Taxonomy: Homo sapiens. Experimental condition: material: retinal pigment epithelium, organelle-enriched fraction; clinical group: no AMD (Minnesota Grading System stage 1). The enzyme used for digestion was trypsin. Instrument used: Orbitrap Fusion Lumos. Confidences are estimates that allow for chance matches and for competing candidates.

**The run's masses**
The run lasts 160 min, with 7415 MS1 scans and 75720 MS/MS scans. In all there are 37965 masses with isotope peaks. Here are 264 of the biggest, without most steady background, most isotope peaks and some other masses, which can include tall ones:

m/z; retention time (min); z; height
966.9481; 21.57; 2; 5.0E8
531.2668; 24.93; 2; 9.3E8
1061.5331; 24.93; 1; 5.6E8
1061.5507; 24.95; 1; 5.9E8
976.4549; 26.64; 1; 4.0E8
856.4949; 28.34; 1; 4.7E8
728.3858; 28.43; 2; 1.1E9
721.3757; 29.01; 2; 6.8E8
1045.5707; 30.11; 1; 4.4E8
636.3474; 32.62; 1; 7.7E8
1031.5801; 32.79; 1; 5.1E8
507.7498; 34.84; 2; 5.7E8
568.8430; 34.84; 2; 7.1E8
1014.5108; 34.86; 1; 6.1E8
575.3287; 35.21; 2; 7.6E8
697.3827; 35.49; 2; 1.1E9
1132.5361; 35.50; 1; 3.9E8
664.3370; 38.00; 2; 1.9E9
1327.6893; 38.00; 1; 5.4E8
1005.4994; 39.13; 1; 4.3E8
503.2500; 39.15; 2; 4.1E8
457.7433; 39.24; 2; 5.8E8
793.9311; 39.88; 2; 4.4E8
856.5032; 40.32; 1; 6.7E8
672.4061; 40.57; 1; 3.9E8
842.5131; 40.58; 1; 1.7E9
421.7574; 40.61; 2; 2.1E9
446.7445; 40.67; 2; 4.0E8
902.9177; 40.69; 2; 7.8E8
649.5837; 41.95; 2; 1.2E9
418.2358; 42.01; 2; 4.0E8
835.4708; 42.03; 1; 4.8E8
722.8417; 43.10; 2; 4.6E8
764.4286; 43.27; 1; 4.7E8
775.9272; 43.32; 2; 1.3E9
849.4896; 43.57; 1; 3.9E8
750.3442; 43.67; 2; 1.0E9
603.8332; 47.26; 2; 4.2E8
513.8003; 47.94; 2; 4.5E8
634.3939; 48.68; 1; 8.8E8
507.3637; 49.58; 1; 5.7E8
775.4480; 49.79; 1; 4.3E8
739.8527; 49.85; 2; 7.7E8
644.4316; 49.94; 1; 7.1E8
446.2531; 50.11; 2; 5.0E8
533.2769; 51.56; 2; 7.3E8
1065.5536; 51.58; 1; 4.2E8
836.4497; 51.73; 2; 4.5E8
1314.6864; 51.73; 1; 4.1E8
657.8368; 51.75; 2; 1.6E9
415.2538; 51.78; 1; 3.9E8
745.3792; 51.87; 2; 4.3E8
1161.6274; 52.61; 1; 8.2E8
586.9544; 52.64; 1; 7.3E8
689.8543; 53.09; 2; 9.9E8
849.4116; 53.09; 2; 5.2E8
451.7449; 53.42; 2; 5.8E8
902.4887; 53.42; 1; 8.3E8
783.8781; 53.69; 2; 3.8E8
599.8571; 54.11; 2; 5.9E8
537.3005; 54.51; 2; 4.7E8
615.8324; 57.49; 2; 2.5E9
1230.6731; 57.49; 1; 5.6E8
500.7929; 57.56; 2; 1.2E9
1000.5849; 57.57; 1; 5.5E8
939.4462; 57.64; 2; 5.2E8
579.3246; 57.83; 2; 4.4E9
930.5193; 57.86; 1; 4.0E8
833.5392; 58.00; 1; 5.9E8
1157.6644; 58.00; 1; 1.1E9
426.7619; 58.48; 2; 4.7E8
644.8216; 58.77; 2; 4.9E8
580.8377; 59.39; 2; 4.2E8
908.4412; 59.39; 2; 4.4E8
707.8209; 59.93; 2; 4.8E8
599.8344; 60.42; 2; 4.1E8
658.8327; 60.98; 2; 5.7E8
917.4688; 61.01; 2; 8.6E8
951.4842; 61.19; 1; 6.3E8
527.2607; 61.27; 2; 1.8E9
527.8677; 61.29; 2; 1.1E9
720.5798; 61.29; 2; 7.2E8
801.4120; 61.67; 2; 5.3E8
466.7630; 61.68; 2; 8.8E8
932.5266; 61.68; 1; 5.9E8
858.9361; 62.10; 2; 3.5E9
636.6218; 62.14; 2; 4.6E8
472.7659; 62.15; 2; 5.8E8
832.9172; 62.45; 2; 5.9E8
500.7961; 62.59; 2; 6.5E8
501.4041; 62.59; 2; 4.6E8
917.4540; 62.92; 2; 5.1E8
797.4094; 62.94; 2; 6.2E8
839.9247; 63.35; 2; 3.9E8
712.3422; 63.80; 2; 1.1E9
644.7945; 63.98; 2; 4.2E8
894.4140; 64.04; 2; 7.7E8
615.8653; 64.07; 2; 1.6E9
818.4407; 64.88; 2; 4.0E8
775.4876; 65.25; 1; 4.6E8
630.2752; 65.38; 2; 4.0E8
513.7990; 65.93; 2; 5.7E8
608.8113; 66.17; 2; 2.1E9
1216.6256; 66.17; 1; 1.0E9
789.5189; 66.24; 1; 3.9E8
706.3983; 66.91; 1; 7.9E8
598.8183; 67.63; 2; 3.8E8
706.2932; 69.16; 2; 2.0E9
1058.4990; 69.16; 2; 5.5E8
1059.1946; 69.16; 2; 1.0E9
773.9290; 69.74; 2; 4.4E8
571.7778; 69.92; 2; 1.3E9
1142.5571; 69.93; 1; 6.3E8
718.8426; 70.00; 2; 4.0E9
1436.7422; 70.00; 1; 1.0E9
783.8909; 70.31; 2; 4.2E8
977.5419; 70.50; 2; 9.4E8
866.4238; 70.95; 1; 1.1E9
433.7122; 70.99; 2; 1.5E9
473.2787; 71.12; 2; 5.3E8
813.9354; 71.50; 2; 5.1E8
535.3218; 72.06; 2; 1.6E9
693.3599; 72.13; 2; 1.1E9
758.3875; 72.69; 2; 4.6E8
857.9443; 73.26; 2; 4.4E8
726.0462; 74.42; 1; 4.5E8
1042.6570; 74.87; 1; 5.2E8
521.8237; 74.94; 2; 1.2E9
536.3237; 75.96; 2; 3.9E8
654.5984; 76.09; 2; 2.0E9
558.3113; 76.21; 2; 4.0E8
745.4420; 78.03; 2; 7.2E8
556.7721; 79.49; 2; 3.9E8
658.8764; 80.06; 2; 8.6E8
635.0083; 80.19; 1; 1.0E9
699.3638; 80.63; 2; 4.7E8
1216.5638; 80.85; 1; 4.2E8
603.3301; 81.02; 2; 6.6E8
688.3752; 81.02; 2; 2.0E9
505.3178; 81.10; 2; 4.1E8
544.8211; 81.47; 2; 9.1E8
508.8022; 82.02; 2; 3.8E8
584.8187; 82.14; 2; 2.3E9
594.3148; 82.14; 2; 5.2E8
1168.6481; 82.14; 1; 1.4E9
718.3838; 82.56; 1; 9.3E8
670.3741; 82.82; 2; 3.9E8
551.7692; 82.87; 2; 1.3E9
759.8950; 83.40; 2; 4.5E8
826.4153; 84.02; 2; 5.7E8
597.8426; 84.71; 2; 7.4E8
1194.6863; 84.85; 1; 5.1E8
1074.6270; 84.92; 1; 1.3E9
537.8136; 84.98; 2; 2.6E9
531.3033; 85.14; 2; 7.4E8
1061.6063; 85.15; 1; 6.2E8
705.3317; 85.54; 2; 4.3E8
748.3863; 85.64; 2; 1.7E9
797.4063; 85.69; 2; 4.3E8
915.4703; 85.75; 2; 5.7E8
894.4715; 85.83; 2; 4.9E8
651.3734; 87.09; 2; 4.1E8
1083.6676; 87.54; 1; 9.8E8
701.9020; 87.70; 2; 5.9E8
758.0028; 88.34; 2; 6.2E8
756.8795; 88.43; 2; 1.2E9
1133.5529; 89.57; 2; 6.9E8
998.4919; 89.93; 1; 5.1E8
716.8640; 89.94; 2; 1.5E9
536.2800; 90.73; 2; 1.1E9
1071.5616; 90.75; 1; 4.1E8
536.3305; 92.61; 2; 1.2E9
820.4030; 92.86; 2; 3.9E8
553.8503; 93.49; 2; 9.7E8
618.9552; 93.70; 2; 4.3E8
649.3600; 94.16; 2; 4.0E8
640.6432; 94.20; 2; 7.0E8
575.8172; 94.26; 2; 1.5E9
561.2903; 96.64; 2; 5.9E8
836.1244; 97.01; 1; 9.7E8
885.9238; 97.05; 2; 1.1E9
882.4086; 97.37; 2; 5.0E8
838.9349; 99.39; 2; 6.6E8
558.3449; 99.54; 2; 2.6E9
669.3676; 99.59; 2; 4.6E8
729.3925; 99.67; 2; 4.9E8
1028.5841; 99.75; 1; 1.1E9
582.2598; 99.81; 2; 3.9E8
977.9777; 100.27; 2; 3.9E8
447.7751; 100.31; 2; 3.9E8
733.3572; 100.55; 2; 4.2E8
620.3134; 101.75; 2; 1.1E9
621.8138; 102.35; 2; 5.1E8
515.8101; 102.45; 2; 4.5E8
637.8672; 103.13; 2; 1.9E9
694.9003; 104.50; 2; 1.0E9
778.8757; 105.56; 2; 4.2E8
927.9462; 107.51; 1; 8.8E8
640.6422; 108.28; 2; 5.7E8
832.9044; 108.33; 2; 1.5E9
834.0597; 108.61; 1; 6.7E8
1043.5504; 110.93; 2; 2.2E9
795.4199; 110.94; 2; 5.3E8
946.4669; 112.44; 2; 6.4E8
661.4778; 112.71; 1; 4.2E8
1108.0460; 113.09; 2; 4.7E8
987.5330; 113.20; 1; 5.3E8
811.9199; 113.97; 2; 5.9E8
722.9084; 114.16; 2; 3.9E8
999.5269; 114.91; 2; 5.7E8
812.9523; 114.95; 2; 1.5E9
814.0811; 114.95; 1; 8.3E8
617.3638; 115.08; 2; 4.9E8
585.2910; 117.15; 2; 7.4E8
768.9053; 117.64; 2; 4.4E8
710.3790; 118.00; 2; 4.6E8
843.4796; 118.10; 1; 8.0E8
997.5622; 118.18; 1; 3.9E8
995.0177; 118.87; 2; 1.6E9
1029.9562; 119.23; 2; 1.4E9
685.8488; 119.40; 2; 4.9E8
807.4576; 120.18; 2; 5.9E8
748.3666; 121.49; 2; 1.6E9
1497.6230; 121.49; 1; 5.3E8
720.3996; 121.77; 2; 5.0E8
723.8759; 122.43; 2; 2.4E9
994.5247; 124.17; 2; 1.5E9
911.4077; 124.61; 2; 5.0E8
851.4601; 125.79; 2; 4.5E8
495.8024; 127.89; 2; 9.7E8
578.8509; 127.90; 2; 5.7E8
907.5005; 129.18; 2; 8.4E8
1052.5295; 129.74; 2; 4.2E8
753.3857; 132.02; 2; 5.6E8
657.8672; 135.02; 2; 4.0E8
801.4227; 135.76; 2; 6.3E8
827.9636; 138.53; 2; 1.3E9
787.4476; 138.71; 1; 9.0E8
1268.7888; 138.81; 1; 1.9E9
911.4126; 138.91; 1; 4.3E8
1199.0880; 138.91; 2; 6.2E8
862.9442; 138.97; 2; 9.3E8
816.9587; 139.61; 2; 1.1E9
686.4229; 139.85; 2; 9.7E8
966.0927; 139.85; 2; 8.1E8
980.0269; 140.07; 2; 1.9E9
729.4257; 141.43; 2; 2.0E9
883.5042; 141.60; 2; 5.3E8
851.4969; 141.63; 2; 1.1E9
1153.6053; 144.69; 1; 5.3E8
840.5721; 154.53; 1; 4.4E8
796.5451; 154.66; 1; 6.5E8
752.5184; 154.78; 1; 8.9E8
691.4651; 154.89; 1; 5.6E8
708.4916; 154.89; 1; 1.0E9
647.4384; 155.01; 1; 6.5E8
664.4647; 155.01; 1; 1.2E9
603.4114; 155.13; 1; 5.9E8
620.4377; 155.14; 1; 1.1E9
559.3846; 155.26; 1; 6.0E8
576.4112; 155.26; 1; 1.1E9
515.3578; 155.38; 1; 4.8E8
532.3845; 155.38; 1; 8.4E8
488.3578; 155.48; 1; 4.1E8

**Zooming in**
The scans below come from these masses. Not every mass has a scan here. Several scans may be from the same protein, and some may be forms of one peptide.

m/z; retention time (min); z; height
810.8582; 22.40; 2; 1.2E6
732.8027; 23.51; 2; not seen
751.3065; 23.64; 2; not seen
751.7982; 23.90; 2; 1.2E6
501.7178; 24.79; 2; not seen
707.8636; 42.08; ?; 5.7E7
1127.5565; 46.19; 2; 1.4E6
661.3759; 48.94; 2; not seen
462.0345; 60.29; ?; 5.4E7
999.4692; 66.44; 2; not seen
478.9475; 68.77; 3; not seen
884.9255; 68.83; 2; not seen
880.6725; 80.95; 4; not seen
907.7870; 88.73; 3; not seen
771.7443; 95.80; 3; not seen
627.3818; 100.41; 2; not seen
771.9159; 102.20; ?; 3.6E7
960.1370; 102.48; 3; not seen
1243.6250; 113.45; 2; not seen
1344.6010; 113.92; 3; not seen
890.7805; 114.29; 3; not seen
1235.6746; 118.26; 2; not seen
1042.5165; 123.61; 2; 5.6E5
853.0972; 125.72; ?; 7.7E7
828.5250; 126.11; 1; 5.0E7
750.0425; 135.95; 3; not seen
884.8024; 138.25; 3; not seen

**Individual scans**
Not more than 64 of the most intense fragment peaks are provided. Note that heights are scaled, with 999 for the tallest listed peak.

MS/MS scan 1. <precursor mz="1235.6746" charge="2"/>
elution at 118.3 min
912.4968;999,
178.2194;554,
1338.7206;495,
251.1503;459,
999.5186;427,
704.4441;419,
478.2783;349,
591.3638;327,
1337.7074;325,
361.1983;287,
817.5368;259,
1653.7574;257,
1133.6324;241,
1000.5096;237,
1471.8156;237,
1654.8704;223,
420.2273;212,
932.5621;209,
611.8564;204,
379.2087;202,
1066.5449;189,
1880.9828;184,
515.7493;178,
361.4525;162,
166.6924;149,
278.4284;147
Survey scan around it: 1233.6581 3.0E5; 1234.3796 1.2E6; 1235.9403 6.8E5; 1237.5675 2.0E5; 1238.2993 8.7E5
Ion assignments: y3 +C(+57.02)LK (420.2273), y8 (912.4968), y9 +S (999.5186), y12 +PLQ (1337.7074), b2 +HL (251.1503), b3 +Q (379.2087), b4 +V (478.2783), b5 +I (591.3638), b6 +L (704.4441), b7 +L (817.5368), b8 +D (932.5621), b10 +SN (1133.6324), b13 +PLQ (1471.8156), b3-H2O (361.1983), y12 iso1 (1338.7206)
Suggested sequence: HLQVILLDSNPLQSPPAQVC(+57.02)LK 99%
From: Leucine-rich repeat and calponin homology domain-containing protein 4 (LRCH4, O75427)

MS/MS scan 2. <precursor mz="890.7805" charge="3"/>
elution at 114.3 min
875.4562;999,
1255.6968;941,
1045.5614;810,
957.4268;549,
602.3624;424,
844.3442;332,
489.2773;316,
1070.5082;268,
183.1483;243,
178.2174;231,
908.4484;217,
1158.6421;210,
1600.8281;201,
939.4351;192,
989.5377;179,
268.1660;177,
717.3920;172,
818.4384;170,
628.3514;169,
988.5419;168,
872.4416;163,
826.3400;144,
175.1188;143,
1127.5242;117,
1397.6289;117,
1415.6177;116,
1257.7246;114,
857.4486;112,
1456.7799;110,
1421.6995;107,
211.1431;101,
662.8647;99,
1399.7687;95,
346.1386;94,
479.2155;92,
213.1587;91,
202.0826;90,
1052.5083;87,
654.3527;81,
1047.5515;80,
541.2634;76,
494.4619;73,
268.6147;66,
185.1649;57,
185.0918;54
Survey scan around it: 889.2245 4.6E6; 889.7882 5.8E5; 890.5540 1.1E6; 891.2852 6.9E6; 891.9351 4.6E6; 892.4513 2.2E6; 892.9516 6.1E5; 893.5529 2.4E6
Ion assignments: y1 +R (175.1188), y5 (489.2773), y6 +I (602.3624), y7 +D (717.3920), y8 +T (818.4384), y9 +G (875.4562), y10 +L (988.5419), y11 +G (1045.5614), y12 +L (1158.6421), y13 +P (1255.6968), y13^2 (628.3514), y15 +GS (1399.7687), y16 +G (1456.7799), y18 +GS (1600.8281), y19^2 +I (857.4486), b2 +SP (185.0918), b11 (844.3442), b12 +L (957.4268), b13 +I (1070.5082), b14 +G (1127.5242), y14-H2O^2 (662.8647), b11-H2O (826.3400), b13-H2O (1052.5083), b18-H2O (1397.6289), int PL-CO (183.1483), int GGS (202.0826), int PL (211.1431), int PLG (268.1660), y10 iso1 (989.5377)
Suggested sequence: SPGGSSGGEGALIGSGGSPLGLGTDIGGSIR 99%
From: Fatty-acid amide hydrolase 1 (FAAH, O00519)

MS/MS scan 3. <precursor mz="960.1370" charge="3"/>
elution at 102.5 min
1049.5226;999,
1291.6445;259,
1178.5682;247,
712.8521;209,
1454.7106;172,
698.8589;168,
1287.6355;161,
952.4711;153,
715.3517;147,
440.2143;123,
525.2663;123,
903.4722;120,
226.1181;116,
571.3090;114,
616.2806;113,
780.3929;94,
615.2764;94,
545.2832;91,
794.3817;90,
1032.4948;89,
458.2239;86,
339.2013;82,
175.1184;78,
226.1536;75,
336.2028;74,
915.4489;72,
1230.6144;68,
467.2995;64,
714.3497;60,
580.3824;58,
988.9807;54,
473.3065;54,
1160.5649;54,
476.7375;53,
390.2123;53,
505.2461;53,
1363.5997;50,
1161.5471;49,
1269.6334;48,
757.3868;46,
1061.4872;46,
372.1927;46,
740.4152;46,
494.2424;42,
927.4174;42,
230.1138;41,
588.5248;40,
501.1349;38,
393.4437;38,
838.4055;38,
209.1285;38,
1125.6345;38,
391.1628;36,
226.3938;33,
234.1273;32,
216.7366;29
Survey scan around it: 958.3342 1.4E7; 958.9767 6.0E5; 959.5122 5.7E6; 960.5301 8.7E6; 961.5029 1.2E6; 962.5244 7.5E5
Ion assignments: y1 +R (175.1184), y4 +PLC(+57.02) (545.2832), y7 +PYF (952.4711), y7^2 (476.7375), y8 +P (1049.5226), y8^2 (525.2663), y9 +E (1178.5682), y10 +I (1291.6445), y11 +Y (1454.7106), b2 +KP (226.1536), b4 +QI (467.2995), b5 +I (580.3824), b6 +C(+57.02) (740.4152), b7 +Y (903.4722), b10 +PET (1230.6144), b11 +G (1287.6355), b12^2 +H (712.8521), b13^2 +Y (794.3817), b15^2 +IE (915.4489), y8-NH3 (1032.4948), y9-H2O (1160.5649), y9-NH3 (1161.5471), y17-NH3^2 (1061.4872), b2-NH3 (209.1285), b3-H2O (336.2028), b11-H2O (1269.6334), int PQ (226.1181), int PQI (339.2013), int PPYF (505.2461)
Suggested sequence: KPQIIC(+57.02)YPETGHYIEPPYFPLC(+57.02)R 99%
From: Acyl-coenzyme A thioesterase 1 (ACOT1, Q86TX2) (or a close relative)

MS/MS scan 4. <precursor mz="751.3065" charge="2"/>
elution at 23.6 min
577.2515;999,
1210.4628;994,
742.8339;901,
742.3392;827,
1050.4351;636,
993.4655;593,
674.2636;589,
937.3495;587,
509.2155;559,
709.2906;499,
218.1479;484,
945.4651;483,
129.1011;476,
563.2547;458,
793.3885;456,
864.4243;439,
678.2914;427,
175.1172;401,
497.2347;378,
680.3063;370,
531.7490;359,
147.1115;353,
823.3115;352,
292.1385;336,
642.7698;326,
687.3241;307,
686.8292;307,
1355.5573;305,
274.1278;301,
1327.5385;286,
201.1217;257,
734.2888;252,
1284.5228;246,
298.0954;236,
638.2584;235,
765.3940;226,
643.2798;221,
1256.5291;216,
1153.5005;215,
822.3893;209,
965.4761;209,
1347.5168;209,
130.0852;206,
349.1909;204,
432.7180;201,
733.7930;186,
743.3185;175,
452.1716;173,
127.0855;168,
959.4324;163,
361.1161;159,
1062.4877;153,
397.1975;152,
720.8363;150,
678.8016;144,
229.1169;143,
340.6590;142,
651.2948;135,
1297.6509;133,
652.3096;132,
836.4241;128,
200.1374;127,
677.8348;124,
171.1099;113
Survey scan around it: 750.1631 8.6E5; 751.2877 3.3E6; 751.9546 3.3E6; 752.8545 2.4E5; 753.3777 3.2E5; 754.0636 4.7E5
Ion assignments: y1 +R (175.1172), y7 (823.3115), y8 +N (937.3495), y9 +L (1050.4351), y10 +C(+57.02) (1210.4628), y11 +H (1347.5168), y11^2 (674.2636), b3 +GPH (292.1385), b4 +C(+57.02) (452.1716), b3-H2O (274.1278), a2 (127.0855)
Suggested sequence: GPHC(+57.02)LNGGQC(+57.02)MDR 99%
From: Neurogenic locus notch homolog protein 2 (NOTCH2, Q04721)
Probably co-isolated: EREQHIAEC(+57.02)MAK (2+, m/z 751.35): y1 (147.1115), y2 (218.1479), y4 (509.2155), y5 (638.2584), b5 (680.3063), y6 (709.2906), b6 (793.3885), b7 (864.4243), y8 (959.4324), b8 (993.4655), b9 (1153.5005)

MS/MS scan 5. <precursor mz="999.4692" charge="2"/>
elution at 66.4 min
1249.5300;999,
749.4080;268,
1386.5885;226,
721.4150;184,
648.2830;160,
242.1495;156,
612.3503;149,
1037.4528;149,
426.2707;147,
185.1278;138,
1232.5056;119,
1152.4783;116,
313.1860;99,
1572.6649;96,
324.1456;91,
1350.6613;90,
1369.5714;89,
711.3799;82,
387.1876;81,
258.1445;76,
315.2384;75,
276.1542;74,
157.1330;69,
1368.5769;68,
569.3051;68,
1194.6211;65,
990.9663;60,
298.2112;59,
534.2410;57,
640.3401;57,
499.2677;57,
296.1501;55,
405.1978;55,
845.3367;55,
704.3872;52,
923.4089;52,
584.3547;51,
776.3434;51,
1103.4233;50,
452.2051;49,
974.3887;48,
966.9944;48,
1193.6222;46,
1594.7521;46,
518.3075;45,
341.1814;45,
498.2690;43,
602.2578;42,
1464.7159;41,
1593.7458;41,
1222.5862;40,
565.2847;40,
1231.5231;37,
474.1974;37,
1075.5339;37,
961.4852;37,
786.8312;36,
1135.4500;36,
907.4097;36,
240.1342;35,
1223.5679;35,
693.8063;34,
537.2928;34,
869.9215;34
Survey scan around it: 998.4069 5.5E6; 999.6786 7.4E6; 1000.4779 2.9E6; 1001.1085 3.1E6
Ion assignments: y2 +EK (276.1542), y3 +E (405.1978), y4 +E (534.2410), y5 +N (648.2830), y6 +Q (776.3434), y7 +F (923.4089), y8 +N (1037.4528), y9 +D (1152.4783), y10 +P (1249.5300), y11 +H (1386.5885), y11^2 (693.8063), y12 +W (1572.6649), y12^2 (786.8312), y14^2 +LQ (907.4097), b2 +LA (185.1278), b3 +L (298.2112), b4 +Q (426.2707), b5 +W (612.3503), b6 +H (749.4080), b8 +PD (961.4852), b9 +N (1075.5339), b10 +F (1222.5862), b11 +Q (1350.6613), b12 +N (1464.7159), b13 +E (1593.7458), y2-H2O (258.1445), y3-H2O (387.1876), y9-NH3 (1135.4500), y10-H2O (1231.5231), y10-NH3 (1232.5056), y11-H2O (1368.5769), y11-NH3 (1369.5714), a2 (157.1330), a5 (584.3547), a6 (721.4150), parent-NH3^2 (990.9663), int LQ (242.1495), int WH-CO (296.1501), int ALQ (313.1860), int WH (324.1456), int QWH (452.2051), int PDNF (474.1974), int ALQW (499.2677), int LQWH (565.2847), int PDNFQ (602.2578), b13 iso1 (1594.7521)
Suggested sequence: LALQWHPDNFQNEEEK 99%
From: DnaJ homolog subfamily C member 3 (DNAJC3, Q13217)

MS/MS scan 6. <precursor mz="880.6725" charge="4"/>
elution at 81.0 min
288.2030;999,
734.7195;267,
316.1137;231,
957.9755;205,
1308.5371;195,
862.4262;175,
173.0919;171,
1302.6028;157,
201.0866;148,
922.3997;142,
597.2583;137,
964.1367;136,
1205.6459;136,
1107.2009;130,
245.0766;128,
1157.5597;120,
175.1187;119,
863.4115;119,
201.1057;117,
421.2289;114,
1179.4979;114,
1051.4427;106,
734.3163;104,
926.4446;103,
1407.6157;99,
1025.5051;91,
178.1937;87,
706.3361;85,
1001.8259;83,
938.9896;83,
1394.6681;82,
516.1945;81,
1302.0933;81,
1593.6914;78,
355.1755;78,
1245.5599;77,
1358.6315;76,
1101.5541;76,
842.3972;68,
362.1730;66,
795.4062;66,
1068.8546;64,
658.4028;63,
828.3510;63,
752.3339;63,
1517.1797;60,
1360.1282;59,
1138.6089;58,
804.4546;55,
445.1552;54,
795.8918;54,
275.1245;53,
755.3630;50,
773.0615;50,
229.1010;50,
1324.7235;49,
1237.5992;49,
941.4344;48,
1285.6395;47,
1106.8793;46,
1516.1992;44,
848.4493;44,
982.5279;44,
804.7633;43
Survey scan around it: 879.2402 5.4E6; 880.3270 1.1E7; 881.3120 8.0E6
Ion assignments: y1 +R (175.1187), y2 +I (288.2030), y15^2 (938.9896), y18^3 +PID (734.7195), y19^3 +D (773.0615), y23^3 (926.4446), y24^3 +L (964.1367), y25^3 +L (1001.8259), y26^3 +A (1025.5051), y28^3 +DE (1106.8793), b2 +AE (201.0866), b3 +D (316.1137), b4 +E (445.1552), b5 +A (516.1945), a2 (173.0919)
Suggested sequence: AEDEALLSEEDDPIDRRPWTQQHLEAADIR as its M+1 isotope 90%
From: Neurogenic locus notch homolog protein 2 (NOTCH2, Q04721)

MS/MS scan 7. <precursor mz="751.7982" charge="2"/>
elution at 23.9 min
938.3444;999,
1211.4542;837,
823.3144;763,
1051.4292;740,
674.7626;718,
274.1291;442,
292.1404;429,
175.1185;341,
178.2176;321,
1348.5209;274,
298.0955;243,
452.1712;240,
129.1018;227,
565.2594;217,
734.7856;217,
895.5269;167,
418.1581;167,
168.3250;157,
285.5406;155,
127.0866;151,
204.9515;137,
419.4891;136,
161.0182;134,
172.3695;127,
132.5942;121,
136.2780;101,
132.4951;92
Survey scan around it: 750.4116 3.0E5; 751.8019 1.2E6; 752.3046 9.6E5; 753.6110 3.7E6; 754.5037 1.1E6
Compared with scan 4, the neutral mass is about 0.98 Da heavier. The peaks in common include scan 4's b3, b4, y1 and y7. Shifted by that mass, divided by the ion's charge: scan 4's y8 to 938.3444, y9 to 1051.4292, y10 to 1211.4542, y11 to 1348.5209, y11^2 to 674.7626.
Ion assignments: y1 +R (175.1185), y7 (823.3144), y8 +N(+0.98) (938.3444), y9 +L (1051.4292), y10 +C(+57.02) (1211.4542), y11 +H (1348.5209), y11^2 (674.7626), b3 +GPH (292.1404), b4 +C(+57.02) (452.1712), b5 +L (565.2594), b3-H2O (274.1291), a2 (127.0866), int HC(+57.02) (298.0955)
Suggested sequence: GPHC(+57.02)LN(+0.98)GGQC(+57.02)MDR 99%
From: Neurogenic locus notch homolog protein 2 (NOTCH2, Q04721)

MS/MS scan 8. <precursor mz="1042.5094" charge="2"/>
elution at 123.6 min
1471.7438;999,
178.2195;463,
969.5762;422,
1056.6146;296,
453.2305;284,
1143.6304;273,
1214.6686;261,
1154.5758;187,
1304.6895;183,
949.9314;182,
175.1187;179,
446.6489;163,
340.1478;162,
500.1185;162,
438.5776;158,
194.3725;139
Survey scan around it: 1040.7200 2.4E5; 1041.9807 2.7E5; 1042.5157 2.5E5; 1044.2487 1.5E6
Ion assignments: y1 +R (175.1187), y9 (969.5762), y10 +S (1056.6146), y11 +S (1143.6304), y12 +A (1214.6686), y14 +PC(+57.02) (1471.7438), b3 +(-17.03)-QEV (340.1478), b4 +I (453.2305)
Suggested sequence: (-17.03)-QEVIC(+57.02)PC(+57.02)ASSPEALTVAIR 90%
From: Disco-interacting protein 2 homolog C (DIP2C, Q9Y2E4)

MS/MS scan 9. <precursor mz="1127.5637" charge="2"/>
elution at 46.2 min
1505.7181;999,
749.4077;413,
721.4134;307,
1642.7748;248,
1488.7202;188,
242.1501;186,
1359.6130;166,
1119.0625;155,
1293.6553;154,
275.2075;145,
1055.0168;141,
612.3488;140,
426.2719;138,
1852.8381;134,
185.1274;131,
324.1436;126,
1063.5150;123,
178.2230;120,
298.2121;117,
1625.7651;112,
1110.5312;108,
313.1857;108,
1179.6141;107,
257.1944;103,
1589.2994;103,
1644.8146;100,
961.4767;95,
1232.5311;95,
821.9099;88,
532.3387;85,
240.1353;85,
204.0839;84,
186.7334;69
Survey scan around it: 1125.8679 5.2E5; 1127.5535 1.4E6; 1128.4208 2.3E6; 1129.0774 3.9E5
Compared with scan 5, this peptide measures about 256.19 Da heavier. Recurring here: that scan's b2, b3, b4, b5, b6 and b8. Shifted by that mass: that scan's y2 to 532.3387 (y4 here), y7 to 1179.6141 (y9 here), y8 to 1293.6553 (y10 here), y10 to 1505.7181 (y12 here), y11 to 1642.7748 (y13 here).
Ion assignments: y2 +KK (275.2075), y4 +EK (532.3387), y9 (1179.6141), y10 +N (1293.6553), y12 +PD (1505.7181), y13 +H (1642.7748), y13^2 (821.9099), b2 +LA (185.1274), b3 +L (298.2121), b4 +Q (426.2719), b5 +W (612.3488), b6 +H (749.4077), b8 +PD (961.4767), y2-H2O (257.1944), y12-NH3 (1488.7202), y13-NH3 (1625.7651), a6 (721.4134), parent-NH3^2 (1119.0625), int LQ (242.1501), int ALQ (313.1857), int WH (324.1436)
Suggested sequence: LALQWHPDNFQNEEEKKK 99%
From: DnaJ homolog subfamily C member 3 (DNAJC3, Q13217)

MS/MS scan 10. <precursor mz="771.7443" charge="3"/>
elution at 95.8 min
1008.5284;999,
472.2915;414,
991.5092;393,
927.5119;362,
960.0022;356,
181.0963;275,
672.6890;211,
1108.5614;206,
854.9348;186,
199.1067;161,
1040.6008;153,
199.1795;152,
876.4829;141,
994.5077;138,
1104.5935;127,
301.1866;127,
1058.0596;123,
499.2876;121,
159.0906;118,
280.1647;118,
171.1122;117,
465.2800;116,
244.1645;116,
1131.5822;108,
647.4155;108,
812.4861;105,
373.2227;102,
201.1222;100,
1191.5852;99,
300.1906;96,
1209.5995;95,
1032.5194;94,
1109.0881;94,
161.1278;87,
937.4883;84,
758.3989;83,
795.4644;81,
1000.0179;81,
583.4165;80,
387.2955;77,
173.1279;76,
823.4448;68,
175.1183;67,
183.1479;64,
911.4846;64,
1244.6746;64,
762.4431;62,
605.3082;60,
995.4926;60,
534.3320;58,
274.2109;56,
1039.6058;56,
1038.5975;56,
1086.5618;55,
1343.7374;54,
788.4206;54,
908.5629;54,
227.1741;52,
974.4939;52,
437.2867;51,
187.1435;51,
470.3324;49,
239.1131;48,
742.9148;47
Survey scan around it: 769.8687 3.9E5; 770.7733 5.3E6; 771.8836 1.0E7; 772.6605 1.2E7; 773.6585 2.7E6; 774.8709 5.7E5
Ion assignments: y1 +R (175.1183), y7 (788.4206), y14^2 (854.9348), y15^2 +L (911.4846), y16^2 +P (960.0022), y17^2 +P (1008.5284), y17^3 (672.6890), y18^2 +V (1058.0596), b2 +PT (199.1067), y17-NH3^2 (1000.0179), b2-H2O (181.0963), b3-H2O (280.1647), a2 (171.1122)
Suggested sequence: PTVPPLPFREEVYTSSQPLR 90%
From: Fatty-acid amide hydrolase 1 (FAAH, O00519)

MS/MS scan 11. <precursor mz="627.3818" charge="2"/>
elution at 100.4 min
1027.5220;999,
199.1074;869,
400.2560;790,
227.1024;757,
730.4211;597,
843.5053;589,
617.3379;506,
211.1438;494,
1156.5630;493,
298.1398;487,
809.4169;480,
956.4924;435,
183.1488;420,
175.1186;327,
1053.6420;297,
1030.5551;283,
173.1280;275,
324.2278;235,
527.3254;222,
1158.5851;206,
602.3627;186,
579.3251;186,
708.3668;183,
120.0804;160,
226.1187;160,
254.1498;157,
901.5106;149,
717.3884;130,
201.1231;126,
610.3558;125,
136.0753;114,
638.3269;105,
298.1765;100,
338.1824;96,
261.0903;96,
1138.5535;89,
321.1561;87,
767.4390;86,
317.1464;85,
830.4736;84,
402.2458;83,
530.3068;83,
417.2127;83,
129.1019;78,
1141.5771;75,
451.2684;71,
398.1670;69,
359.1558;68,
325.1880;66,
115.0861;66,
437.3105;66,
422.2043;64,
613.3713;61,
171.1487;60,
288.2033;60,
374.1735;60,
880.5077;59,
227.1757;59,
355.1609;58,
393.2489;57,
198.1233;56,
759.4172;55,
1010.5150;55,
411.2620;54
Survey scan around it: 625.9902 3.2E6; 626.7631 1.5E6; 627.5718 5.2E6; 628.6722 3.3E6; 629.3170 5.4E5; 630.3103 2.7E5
Ion assignments: y1 +R (175.1186), y4 +AGV (402.2458), y5 +Q (530.3068), y6 +S (617.3379), y7 +L (730.4211), y8 +L (843.5053), y10 +PL (1053.6420), y10^2 (527.3254), b2 +SL (201.1231), b3 +P (298.1765), b4 +L (411.2620), b4-H2O (393.2489), a2 (173.1280), int LPL (324.2278), int LPLL (437.3105)
Suggested sequence: SLPLLLSQAGVR 99%
From: N-sulphoglucosamine sulphohydrolase (SGSH, P51688)

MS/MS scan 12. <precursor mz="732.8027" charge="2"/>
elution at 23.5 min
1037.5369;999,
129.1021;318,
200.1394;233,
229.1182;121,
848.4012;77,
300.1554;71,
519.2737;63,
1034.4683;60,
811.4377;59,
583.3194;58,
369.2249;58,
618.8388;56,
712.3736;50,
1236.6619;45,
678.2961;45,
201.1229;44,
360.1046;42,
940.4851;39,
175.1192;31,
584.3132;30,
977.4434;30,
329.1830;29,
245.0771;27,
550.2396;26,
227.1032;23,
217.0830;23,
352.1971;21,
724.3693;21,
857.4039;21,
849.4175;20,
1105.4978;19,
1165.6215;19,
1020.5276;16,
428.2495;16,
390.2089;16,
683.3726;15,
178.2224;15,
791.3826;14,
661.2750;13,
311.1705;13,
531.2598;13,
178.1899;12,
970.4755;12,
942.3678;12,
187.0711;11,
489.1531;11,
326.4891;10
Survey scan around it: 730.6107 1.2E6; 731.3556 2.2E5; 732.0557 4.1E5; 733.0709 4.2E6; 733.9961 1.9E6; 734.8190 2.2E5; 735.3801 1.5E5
Ion assignments: y1 +R (175.1192), y3 +SQ (390.2089), y4 +C(+57.02) (550.2396), y5 +Q (678.2961), y6 +I (791.3826), y7 +G (848.4012), y8 +E (977.4434), y9 +G (1034.4683), y10 +A (1105.4978), b2 +DE (245.0771), b3 +D (360.1046), y5-NH3 (661.2750), a2 (217.0830)
Suggested sequence: DEDAGEGIQC(+57.02)SQR 90%
From: Endosomal/lysosomal proton channel TMEM175 (TMEM175, Q9BSA9)

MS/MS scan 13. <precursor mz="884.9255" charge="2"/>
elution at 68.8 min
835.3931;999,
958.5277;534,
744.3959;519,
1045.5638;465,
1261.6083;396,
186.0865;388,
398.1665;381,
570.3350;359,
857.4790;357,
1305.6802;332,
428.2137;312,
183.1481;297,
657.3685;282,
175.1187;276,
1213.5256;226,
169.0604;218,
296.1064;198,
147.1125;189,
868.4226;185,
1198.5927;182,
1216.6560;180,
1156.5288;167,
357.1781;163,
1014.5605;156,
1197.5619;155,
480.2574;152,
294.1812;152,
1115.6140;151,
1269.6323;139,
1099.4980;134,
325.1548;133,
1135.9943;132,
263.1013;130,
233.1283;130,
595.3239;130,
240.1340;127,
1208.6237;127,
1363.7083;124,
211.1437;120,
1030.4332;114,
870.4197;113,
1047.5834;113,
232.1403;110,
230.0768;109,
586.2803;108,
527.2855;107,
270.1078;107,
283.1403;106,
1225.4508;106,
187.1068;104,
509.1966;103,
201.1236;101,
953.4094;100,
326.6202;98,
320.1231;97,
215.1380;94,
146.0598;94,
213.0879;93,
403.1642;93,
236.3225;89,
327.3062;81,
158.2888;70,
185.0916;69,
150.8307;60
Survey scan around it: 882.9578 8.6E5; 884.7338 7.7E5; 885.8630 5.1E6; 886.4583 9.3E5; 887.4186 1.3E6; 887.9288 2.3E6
Ion assignments: y1 +R (175.1187), y2 +G (232.1403), y5 +PQL (570.3350), y6 +S (657.3685), y7 +S (744.3959), y8 +L (857.4790), y9 +T (958.5277), y10 +S (1045.5638), y11 +Y (1208.6237), y12 +P (1305.6802), b2 +FD (263.1013), b3 +G (320.1231)
Suggested sequence: FDGSGPYSTLSSPQLGR 99%
From: Deoxyribonuclease-1-like 1 (DNASE1L1, P49184)

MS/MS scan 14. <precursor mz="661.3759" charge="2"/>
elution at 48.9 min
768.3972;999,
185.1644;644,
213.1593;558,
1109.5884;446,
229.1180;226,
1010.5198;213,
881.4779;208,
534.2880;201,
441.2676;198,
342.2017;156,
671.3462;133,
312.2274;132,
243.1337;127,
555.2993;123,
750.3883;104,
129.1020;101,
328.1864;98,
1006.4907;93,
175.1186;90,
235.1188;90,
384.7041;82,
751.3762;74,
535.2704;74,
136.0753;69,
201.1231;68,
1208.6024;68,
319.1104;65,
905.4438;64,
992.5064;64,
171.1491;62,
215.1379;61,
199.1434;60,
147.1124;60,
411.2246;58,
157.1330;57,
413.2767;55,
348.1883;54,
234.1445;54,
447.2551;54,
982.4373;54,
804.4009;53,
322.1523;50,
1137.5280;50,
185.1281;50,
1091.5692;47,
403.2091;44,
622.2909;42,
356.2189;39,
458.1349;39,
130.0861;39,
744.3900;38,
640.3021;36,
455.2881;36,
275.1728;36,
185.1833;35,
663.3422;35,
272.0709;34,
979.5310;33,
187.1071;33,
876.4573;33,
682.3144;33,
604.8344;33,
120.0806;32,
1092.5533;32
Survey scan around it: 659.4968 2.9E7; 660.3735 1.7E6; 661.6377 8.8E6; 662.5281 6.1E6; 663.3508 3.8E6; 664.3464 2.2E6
Ion assignments: y1 +K (147.1124), y2 +S (234.1445), y3 +N (348.1883), y4 +V (447.2551), y5 +S (534.2880), y6 +H (671.3462), y7 +P (768.3972), y7^2 (384.7041), y8 +L (881.4779), y9 +E (1010.5198), y10 +V (1109.5884), y10^2 (555.2993), y11^2 +V (604.8344), b2 +IV (213.1593), b3 +V (312.2274), b4 +E (441.2676), y1-H2O (129.1020), y1-NH3 (130.0861), y7-H2O (750.3883), y7-NH3 (751.3762), y9-H2O (992.5064), a2 (185.1644), a4 (413.2767), int VV-CO (171.1491), int SV (187.1071), int VV (199.1434), int VE-CO (201.1231), int EL-CO (215.1379), int VE (229.1180), int PH (235.1188), int EL (243.1337), int PHS (322.1523), int VVE (328.1864), int VEL (342.2017), int PHSVNS (622.2909)
Suggested sequence: IVVELPHSVNSK 99%
From: Prostaglandin reductase 3 (PTGR3, Q8N4Q0)

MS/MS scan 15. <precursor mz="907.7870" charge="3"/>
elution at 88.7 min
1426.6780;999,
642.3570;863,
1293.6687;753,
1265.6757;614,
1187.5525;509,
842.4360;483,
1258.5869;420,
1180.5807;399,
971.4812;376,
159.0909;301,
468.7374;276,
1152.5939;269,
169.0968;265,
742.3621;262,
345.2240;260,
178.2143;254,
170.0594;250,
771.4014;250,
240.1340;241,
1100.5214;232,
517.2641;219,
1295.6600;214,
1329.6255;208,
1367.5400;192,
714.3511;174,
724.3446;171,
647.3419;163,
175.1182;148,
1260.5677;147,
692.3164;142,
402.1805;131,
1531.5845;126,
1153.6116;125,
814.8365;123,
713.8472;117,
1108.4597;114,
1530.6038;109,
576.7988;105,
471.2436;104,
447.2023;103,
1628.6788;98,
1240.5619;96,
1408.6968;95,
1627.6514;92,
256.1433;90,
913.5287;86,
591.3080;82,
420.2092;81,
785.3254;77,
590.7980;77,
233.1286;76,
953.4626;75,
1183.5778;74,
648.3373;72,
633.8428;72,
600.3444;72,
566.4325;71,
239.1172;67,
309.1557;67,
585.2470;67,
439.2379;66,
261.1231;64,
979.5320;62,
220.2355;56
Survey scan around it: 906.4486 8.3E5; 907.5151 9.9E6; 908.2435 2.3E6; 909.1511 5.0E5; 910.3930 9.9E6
Ion assignments: none made
Suggested sequence: no confident match
Some peaks fit a peptide that may have been co-isolated: WQRPSSPPPFLPAASEEAEPAEGLR (3+, m/z 907.12): y1 (175.1182), y3 (345.2240), b3 (471.2436), y6 (642.3570), b6 (742.3621), y7 (771.4014), y8 (842.4360), y9 (971.4812), y10 (1100.5214), y11 (1187.5525), y12 (1258.5869), b11 (1293.6687), y13 (1329.6255), y14 (1426.6780)

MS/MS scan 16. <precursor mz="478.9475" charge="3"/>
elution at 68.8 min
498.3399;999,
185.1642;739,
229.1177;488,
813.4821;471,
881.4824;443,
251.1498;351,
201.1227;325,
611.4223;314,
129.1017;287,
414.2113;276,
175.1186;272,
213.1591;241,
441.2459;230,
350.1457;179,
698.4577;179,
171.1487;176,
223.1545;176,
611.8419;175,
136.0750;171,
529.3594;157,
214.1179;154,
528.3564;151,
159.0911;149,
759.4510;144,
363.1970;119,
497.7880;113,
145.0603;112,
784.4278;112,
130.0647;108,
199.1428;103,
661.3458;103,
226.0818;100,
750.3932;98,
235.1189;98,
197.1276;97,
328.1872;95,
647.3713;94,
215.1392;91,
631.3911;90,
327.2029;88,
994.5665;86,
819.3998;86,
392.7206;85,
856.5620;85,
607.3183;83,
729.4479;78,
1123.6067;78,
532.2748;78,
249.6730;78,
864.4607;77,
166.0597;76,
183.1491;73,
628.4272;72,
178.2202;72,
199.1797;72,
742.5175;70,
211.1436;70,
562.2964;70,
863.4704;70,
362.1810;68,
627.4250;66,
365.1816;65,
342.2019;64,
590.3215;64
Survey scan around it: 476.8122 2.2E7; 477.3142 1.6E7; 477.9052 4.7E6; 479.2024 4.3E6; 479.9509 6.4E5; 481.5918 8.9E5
Compared with scan 14, this peptide measures about 113.08 Da heavier. Shared peaks include scan 14's b2. Moved by the same mass, divided by the ion's charge: that scan's y5 to 647.3713 (y6 here), y6 to 784.4278 (y7 here), y7 to 881.4824 (y8 here), y7^2 to 441.2459 (y8^2 here), y8 to 994.5665 (y9 here).
Ion assignments: y6 (647.3713), y7 +H (784.4278), y7^2 (392.7206), y8 +P (881.4824), y8^2 (441.2459), y9 +L (994.5665), y9^2 (497.7880), y10 +E (1123.6067), y11^2 +V (611.8419), b2 +IV (213.1591), y8-H2O (863.4704), y8-NH3 (864.4607), a2 (185.1642), int VVE (328.1872), int VEL (342.2019)
Suggested sequence: IVVELPHSVNSKL 99%
From: Prostaglandin reductase 3 (PTGR3, Q8N4Q0)

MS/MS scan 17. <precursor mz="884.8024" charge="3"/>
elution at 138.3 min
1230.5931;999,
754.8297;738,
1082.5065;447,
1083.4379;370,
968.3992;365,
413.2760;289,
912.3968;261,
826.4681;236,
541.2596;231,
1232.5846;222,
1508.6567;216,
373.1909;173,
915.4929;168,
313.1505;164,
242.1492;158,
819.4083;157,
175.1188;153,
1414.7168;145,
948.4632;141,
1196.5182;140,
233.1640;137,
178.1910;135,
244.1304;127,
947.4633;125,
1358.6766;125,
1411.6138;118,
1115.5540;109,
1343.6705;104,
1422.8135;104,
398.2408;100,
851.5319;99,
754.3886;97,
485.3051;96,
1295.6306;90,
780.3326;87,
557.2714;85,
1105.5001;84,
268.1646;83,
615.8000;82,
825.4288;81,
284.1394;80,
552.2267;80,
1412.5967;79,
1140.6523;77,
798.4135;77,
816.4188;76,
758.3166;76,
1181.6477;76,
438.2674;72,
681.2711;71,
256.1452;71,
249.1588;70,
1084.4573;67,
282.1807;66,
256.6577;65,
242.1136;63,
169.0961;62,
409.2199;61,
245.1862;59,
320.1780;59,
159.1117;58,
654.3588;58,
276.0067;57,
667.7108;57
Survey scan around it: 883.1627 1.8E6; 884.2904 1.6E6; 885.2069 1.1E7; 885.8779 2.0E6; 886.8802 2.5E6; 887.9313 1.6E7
Ion assignments: y1 +R (175.1188), y6 (819.4083), y7 +Q (947.4633), y9 +PW (1230.5931), y9^2 (615.8000), y10 +L (1343.6705), y11 +A (1414.7168), b5 (485.3051), b9 (851.5319), b14 (1422.8135), int SVG (244.1304), int GLP (268.1646), int ALP (282.1807), int VAVQ (398.2408), y7 iso1 (948.4632)
Suggested sequence: KSVGLPVAVQC(+57.02)VALPWQEELC(+57.02)LR 90%
From: Fatty-acid amide hydrolase 1 (FAAH, O00519)

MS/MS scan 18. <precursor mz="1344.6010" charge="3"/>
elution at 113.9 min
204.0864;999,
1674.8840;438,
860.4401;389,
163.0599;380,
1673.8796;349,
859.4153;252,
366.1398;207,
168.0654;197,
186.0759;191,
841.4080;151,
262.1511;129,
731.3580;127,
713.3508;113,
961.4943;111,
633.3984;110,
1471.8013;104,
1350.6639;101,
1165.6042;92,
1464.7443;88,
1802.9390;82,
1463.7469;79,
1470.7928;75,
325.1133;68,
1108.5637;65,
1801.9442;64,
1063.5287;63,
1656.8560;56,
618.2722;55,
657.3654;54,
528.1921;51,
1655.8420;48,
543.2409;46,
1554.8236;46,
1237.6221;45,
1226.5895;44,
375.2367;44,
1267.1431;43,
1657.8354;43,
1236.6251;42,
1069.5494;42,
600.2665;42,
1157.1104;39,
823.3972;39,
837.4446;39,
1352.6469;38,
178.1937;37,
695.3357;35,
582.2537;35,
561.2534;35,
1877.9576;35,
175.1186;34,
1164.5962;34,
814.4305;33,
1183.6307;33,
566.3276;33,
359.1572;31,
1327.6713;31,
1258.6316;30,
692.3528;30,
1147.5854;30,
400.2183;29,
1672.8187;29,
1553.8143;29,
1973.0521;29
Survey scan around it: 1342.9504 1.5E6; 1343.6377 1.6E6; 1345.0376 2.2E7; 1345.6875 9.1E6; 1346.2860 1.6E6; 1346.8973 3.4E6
Ion assignments: none made
Suggested sequence: unassigned

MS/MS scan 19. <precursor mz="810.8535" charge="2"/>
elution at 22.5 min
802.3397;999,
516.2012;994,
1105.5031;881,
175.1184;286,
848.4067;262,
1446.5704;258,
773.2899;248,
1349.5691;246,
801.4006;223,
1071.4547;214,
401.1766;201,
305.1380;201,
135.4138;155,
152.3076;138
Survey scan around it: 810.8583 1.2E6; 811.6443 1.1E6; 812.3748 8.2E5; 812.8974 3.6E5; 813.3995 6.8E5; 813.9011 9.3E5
Compared with scan 12, this peptide measures about 156.10 Da heavier. The peaks in common include that scan's y1, y7 and y10. Shifted by that mass: scan 12's b2 to 401.1766 (b3 here), b3 to 516.2012 (b4 here).
Ion assignments: y1 +R (175.1184), y7 (848.4067), y10 +AGE (1105.5031), y12 +ED (1349.5691), b3 +RDE (401.1766), b4 +D (516.2012), b10 (1071.4547), b13 +C(+57.02)SQ (1446.5704), parent-NH3^2 (802.3397)
Suggested sequence: RDEDAGEGIQC(+57.02)SQR 90%
From: Endosomal/lysosomal proton channel TMEM175 (TMEM175, Q9BSA9)

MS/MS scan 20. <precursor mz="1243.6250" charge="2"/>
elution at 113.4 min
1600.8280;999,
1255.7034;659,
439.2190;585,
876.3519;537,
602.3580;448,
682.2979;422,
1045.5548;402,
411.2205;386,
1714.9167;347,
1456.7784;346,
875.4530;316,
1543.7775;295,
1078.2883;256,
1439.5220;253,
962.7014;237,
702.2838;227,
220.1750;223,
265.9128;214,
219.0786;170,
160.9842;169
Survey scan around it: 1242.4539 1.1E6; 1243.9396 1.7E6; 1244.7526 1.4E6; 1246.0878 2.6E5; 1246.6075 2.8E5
Relative to scan 2, the neutral mass is about 184.08 Da lighter. The peaks in common include scan 2's y6, y9, y11, y13, y16 and y18.
Ion assignments: y6 (602.3580), y9 +GTD (875.4530), y11 +GL (1045.5548), y13 +PL (1255.7034), y16 +GGS (1456.7784), y17 +S (1543.7775), y18 +G (1600.8280)
Suggested sequence: GGSSGGEGALIGSGGSPLGLGTDIGGSIR 90%
From: Fatty-acid amide hydrolase 1 (FAAH, O00519)

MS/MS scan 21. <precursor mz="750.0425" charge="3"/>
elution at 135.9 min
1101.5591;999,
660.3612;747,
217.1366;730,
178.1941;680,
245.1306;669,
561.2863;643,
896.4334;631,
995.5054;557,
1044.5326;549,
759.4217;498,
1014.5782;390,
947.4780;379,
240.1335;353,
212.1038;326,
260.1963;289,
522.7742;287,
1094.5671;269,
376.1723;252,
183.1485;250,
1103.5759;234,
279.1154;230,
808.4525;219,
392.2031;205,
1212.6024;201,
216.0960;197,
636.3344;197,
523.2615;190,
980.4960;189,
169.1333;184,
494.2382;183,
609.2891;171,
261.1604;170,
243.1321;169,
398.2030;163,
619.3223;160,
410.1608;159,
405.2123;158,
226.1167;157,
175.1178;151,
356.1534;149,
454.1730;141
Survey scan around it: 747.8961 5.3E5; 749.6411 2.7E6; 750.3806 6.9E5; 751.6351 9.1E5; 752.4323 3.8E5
Ion assignments: y2 +LK (260.1963), y5 +GDE (561.2863), y6 +V (660.3612), y7 +V (759.4217), y9 +GM (947.4780), y10 +P (1044.5326), y10^2 (522.7742), y11 +G (1101.5591), b2 +IM (245.1306), b3 +M (376.1723), b5 +FI (636.3344), y12-NH3 (1212.6024), a2 (217.1366), int GGP (212.1038), int GPA (226.1167), int EL (243.1321), int FI (261.1604), int MF (279.1154), int PATQ (398.2030)
Suggested sequence: IMMFIGGPATQGPGMVVGDELK 90%
From: Protein transport protein Sec23A (SEC23A, Q15436)
Probably co-isolated: GSIFVVFDSIESAK (2+, m/z 749.89): b4 (405.2123), y8 (896.4334), y9 (995.5054), y10 (1094.5671)

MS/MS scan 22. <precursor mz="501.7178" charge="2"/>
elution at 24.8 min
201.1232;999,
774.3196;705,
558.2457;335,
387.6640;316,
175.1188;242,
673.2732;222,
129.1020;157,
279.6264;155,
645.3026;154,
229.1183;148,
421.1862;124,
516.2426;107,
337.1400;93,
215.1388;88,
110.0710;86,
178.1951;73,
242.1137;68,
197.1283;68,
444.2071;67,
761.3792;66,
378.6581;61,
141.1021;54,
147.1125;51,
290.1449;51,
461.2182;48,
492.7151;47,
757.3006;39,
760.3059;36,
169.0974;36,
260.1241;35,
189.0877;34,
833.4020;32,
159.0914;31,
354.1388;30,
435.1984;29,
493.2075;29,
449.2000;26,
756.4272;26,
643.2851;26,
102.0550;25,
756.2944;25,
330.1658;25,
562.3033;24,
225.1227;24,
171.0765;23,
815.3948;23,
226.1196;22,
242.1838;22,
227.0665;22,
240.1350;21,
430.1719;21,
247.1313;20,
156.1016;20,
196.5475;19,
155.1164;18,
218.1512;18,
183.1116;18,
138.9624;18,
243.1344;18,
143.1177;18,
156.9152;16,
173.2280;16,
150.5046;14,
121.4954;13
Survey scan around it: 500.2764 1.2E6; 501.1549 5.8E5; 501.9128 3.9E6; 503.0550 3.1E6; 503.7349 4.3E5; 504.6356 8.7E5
Ion assignments: y1 +R (175.1188), y2 +D (290.1449), y3 +M (421.1862), y4 +H (558.2457), y4^2 (279.6264), y5 +D (673.2732), y5^2 (337.1400), y6 +T (774.3196), y6^2 (387.6640), y7^2 +I (444.2071), b2 +DI (229.1183), b3 +T (330.1658), y6-NH3 (757.3006), y6-H2O^2 (378.6581), y7-H2O^2 (435.1984), a2 (201.1232), parent-H2O^2 (492.7151), parent-NH3^2 (493.2075), int IT-H2O (197.1283), int IT (215.1388), int TDH (354.1388), imm(H) (110.0710)
Suggested sequence: DITDHMDR 99%
From: Neurogenic locus notch homolog protein 2 (NOTCH2, Q04721) (or a close relative)

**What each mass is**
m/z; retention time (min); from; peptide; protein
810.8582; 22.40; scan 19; RDEDAGEGIQC(+57.02)SQR; TMEM175
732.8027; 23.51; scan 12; DEDAGEGIQC(+57.02)SQR; TMEM175
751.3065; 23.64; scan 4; GPHC(+57.02)LNGGQC(+57.02)MDR; NOTCH2
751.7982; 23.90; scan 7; GPHC(+57.02)LN(+0.98)GGQC(+57.02)MDR; NOTCH2
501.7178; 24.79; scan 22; DITDHMDR; NOTCH2 (or a close relative)
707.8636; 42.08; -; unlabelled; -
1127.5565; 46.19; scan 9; LALQWHPDNFQNEEEKKK; DNAJC3
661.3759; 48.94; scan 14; IVVELPHSVNSK; PTGR3
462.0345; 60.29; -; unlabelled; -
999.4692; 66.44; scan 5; LALQWHPDNFQNEEEK; DNAJC3
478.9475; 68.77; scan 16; IVVELPHSVNSKL; PTGR3
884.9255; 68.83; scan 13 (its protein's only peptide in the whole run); FDGSGPYSTLSSPQLGR; DNASE1L1 (rests on one peptide)
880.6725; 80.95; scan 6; AEDEALLSEEDDPIDRRPWTQQHLEAADIR as its M+1 isotope; NOTCH2
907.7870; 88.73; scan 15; unlabelled; -
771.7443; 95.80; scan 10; PTVPPLPFREEVYTSSQPLR; FAAH
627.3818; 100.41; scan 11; SLPLLLSQAGVR; SGSH
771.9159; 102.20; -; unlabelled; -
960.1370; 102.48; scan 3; KPQIIC(+57.02)YPETGHYIEPPYFPLC(+57.02)R; ACOT1 (or a close relative)
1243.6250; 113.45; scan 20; GGSSGGEGALIGSGGSPLGLGTDIGGSIR; FAAH
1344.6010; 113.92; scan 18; unlabelled; -
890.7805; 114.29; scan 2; SPGGSSGGEGALIGSGGSPLGLGTDIGGSIR; FAAH
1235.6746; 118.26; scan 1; HLQVILLDSNPLQSPPAQVC(+57.02)LK; LRCH4
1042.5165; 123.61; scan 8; (-17.03)-QEVIC(+57.02)PC(+57.02)ASSPEALTVAIR; DIP2C
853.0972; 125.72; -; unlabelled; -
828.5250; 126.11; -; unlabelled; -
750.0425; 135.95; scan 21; IMMFIGGPATQGPGMVVGDELK; SEC23A
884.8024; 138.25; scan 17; KSVGLPVAVQC(+57.02)VALPWQEELC(+57.02)LR; FAAH

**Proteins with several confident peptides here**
- Scans 2, 10, 17 and 20: 4 peptides of Fatty-acid amide hydrolase 1 (FAAH, O00519). These scans cover residues 213-243, 307-326 and 541-563 of its 579 residues.
- Scans 4, 6, 7 and 22: 3 peptides of Neurogenic locus notch homolog protein 2 (NOTCH2, Q04721). These scans cover residues 1232-1244, 1771-1800 and 2037-2044 of its 2471 residues. 1 of the peptides could also come from a close relative.
- Scans 5 and 9: 2 peptides of DnaJ homolog subfamily C member 3 (DNAJC3, Q13217). These scans cover residues 417-434 of its 504 residues.
- Scans 12 and 19: 2 peptides of Endosomal/lysosomal proton channel TMEM175 (TMEM175, Q9BSA9). These scans cover residues 22-35 of its 504 residues.
- Scans 14 and 16: 2 peptides of Prostaglandin reductase 3 (PTGR3, Q8N4Q0). These scans cover residues 365-377 of its 377 residues.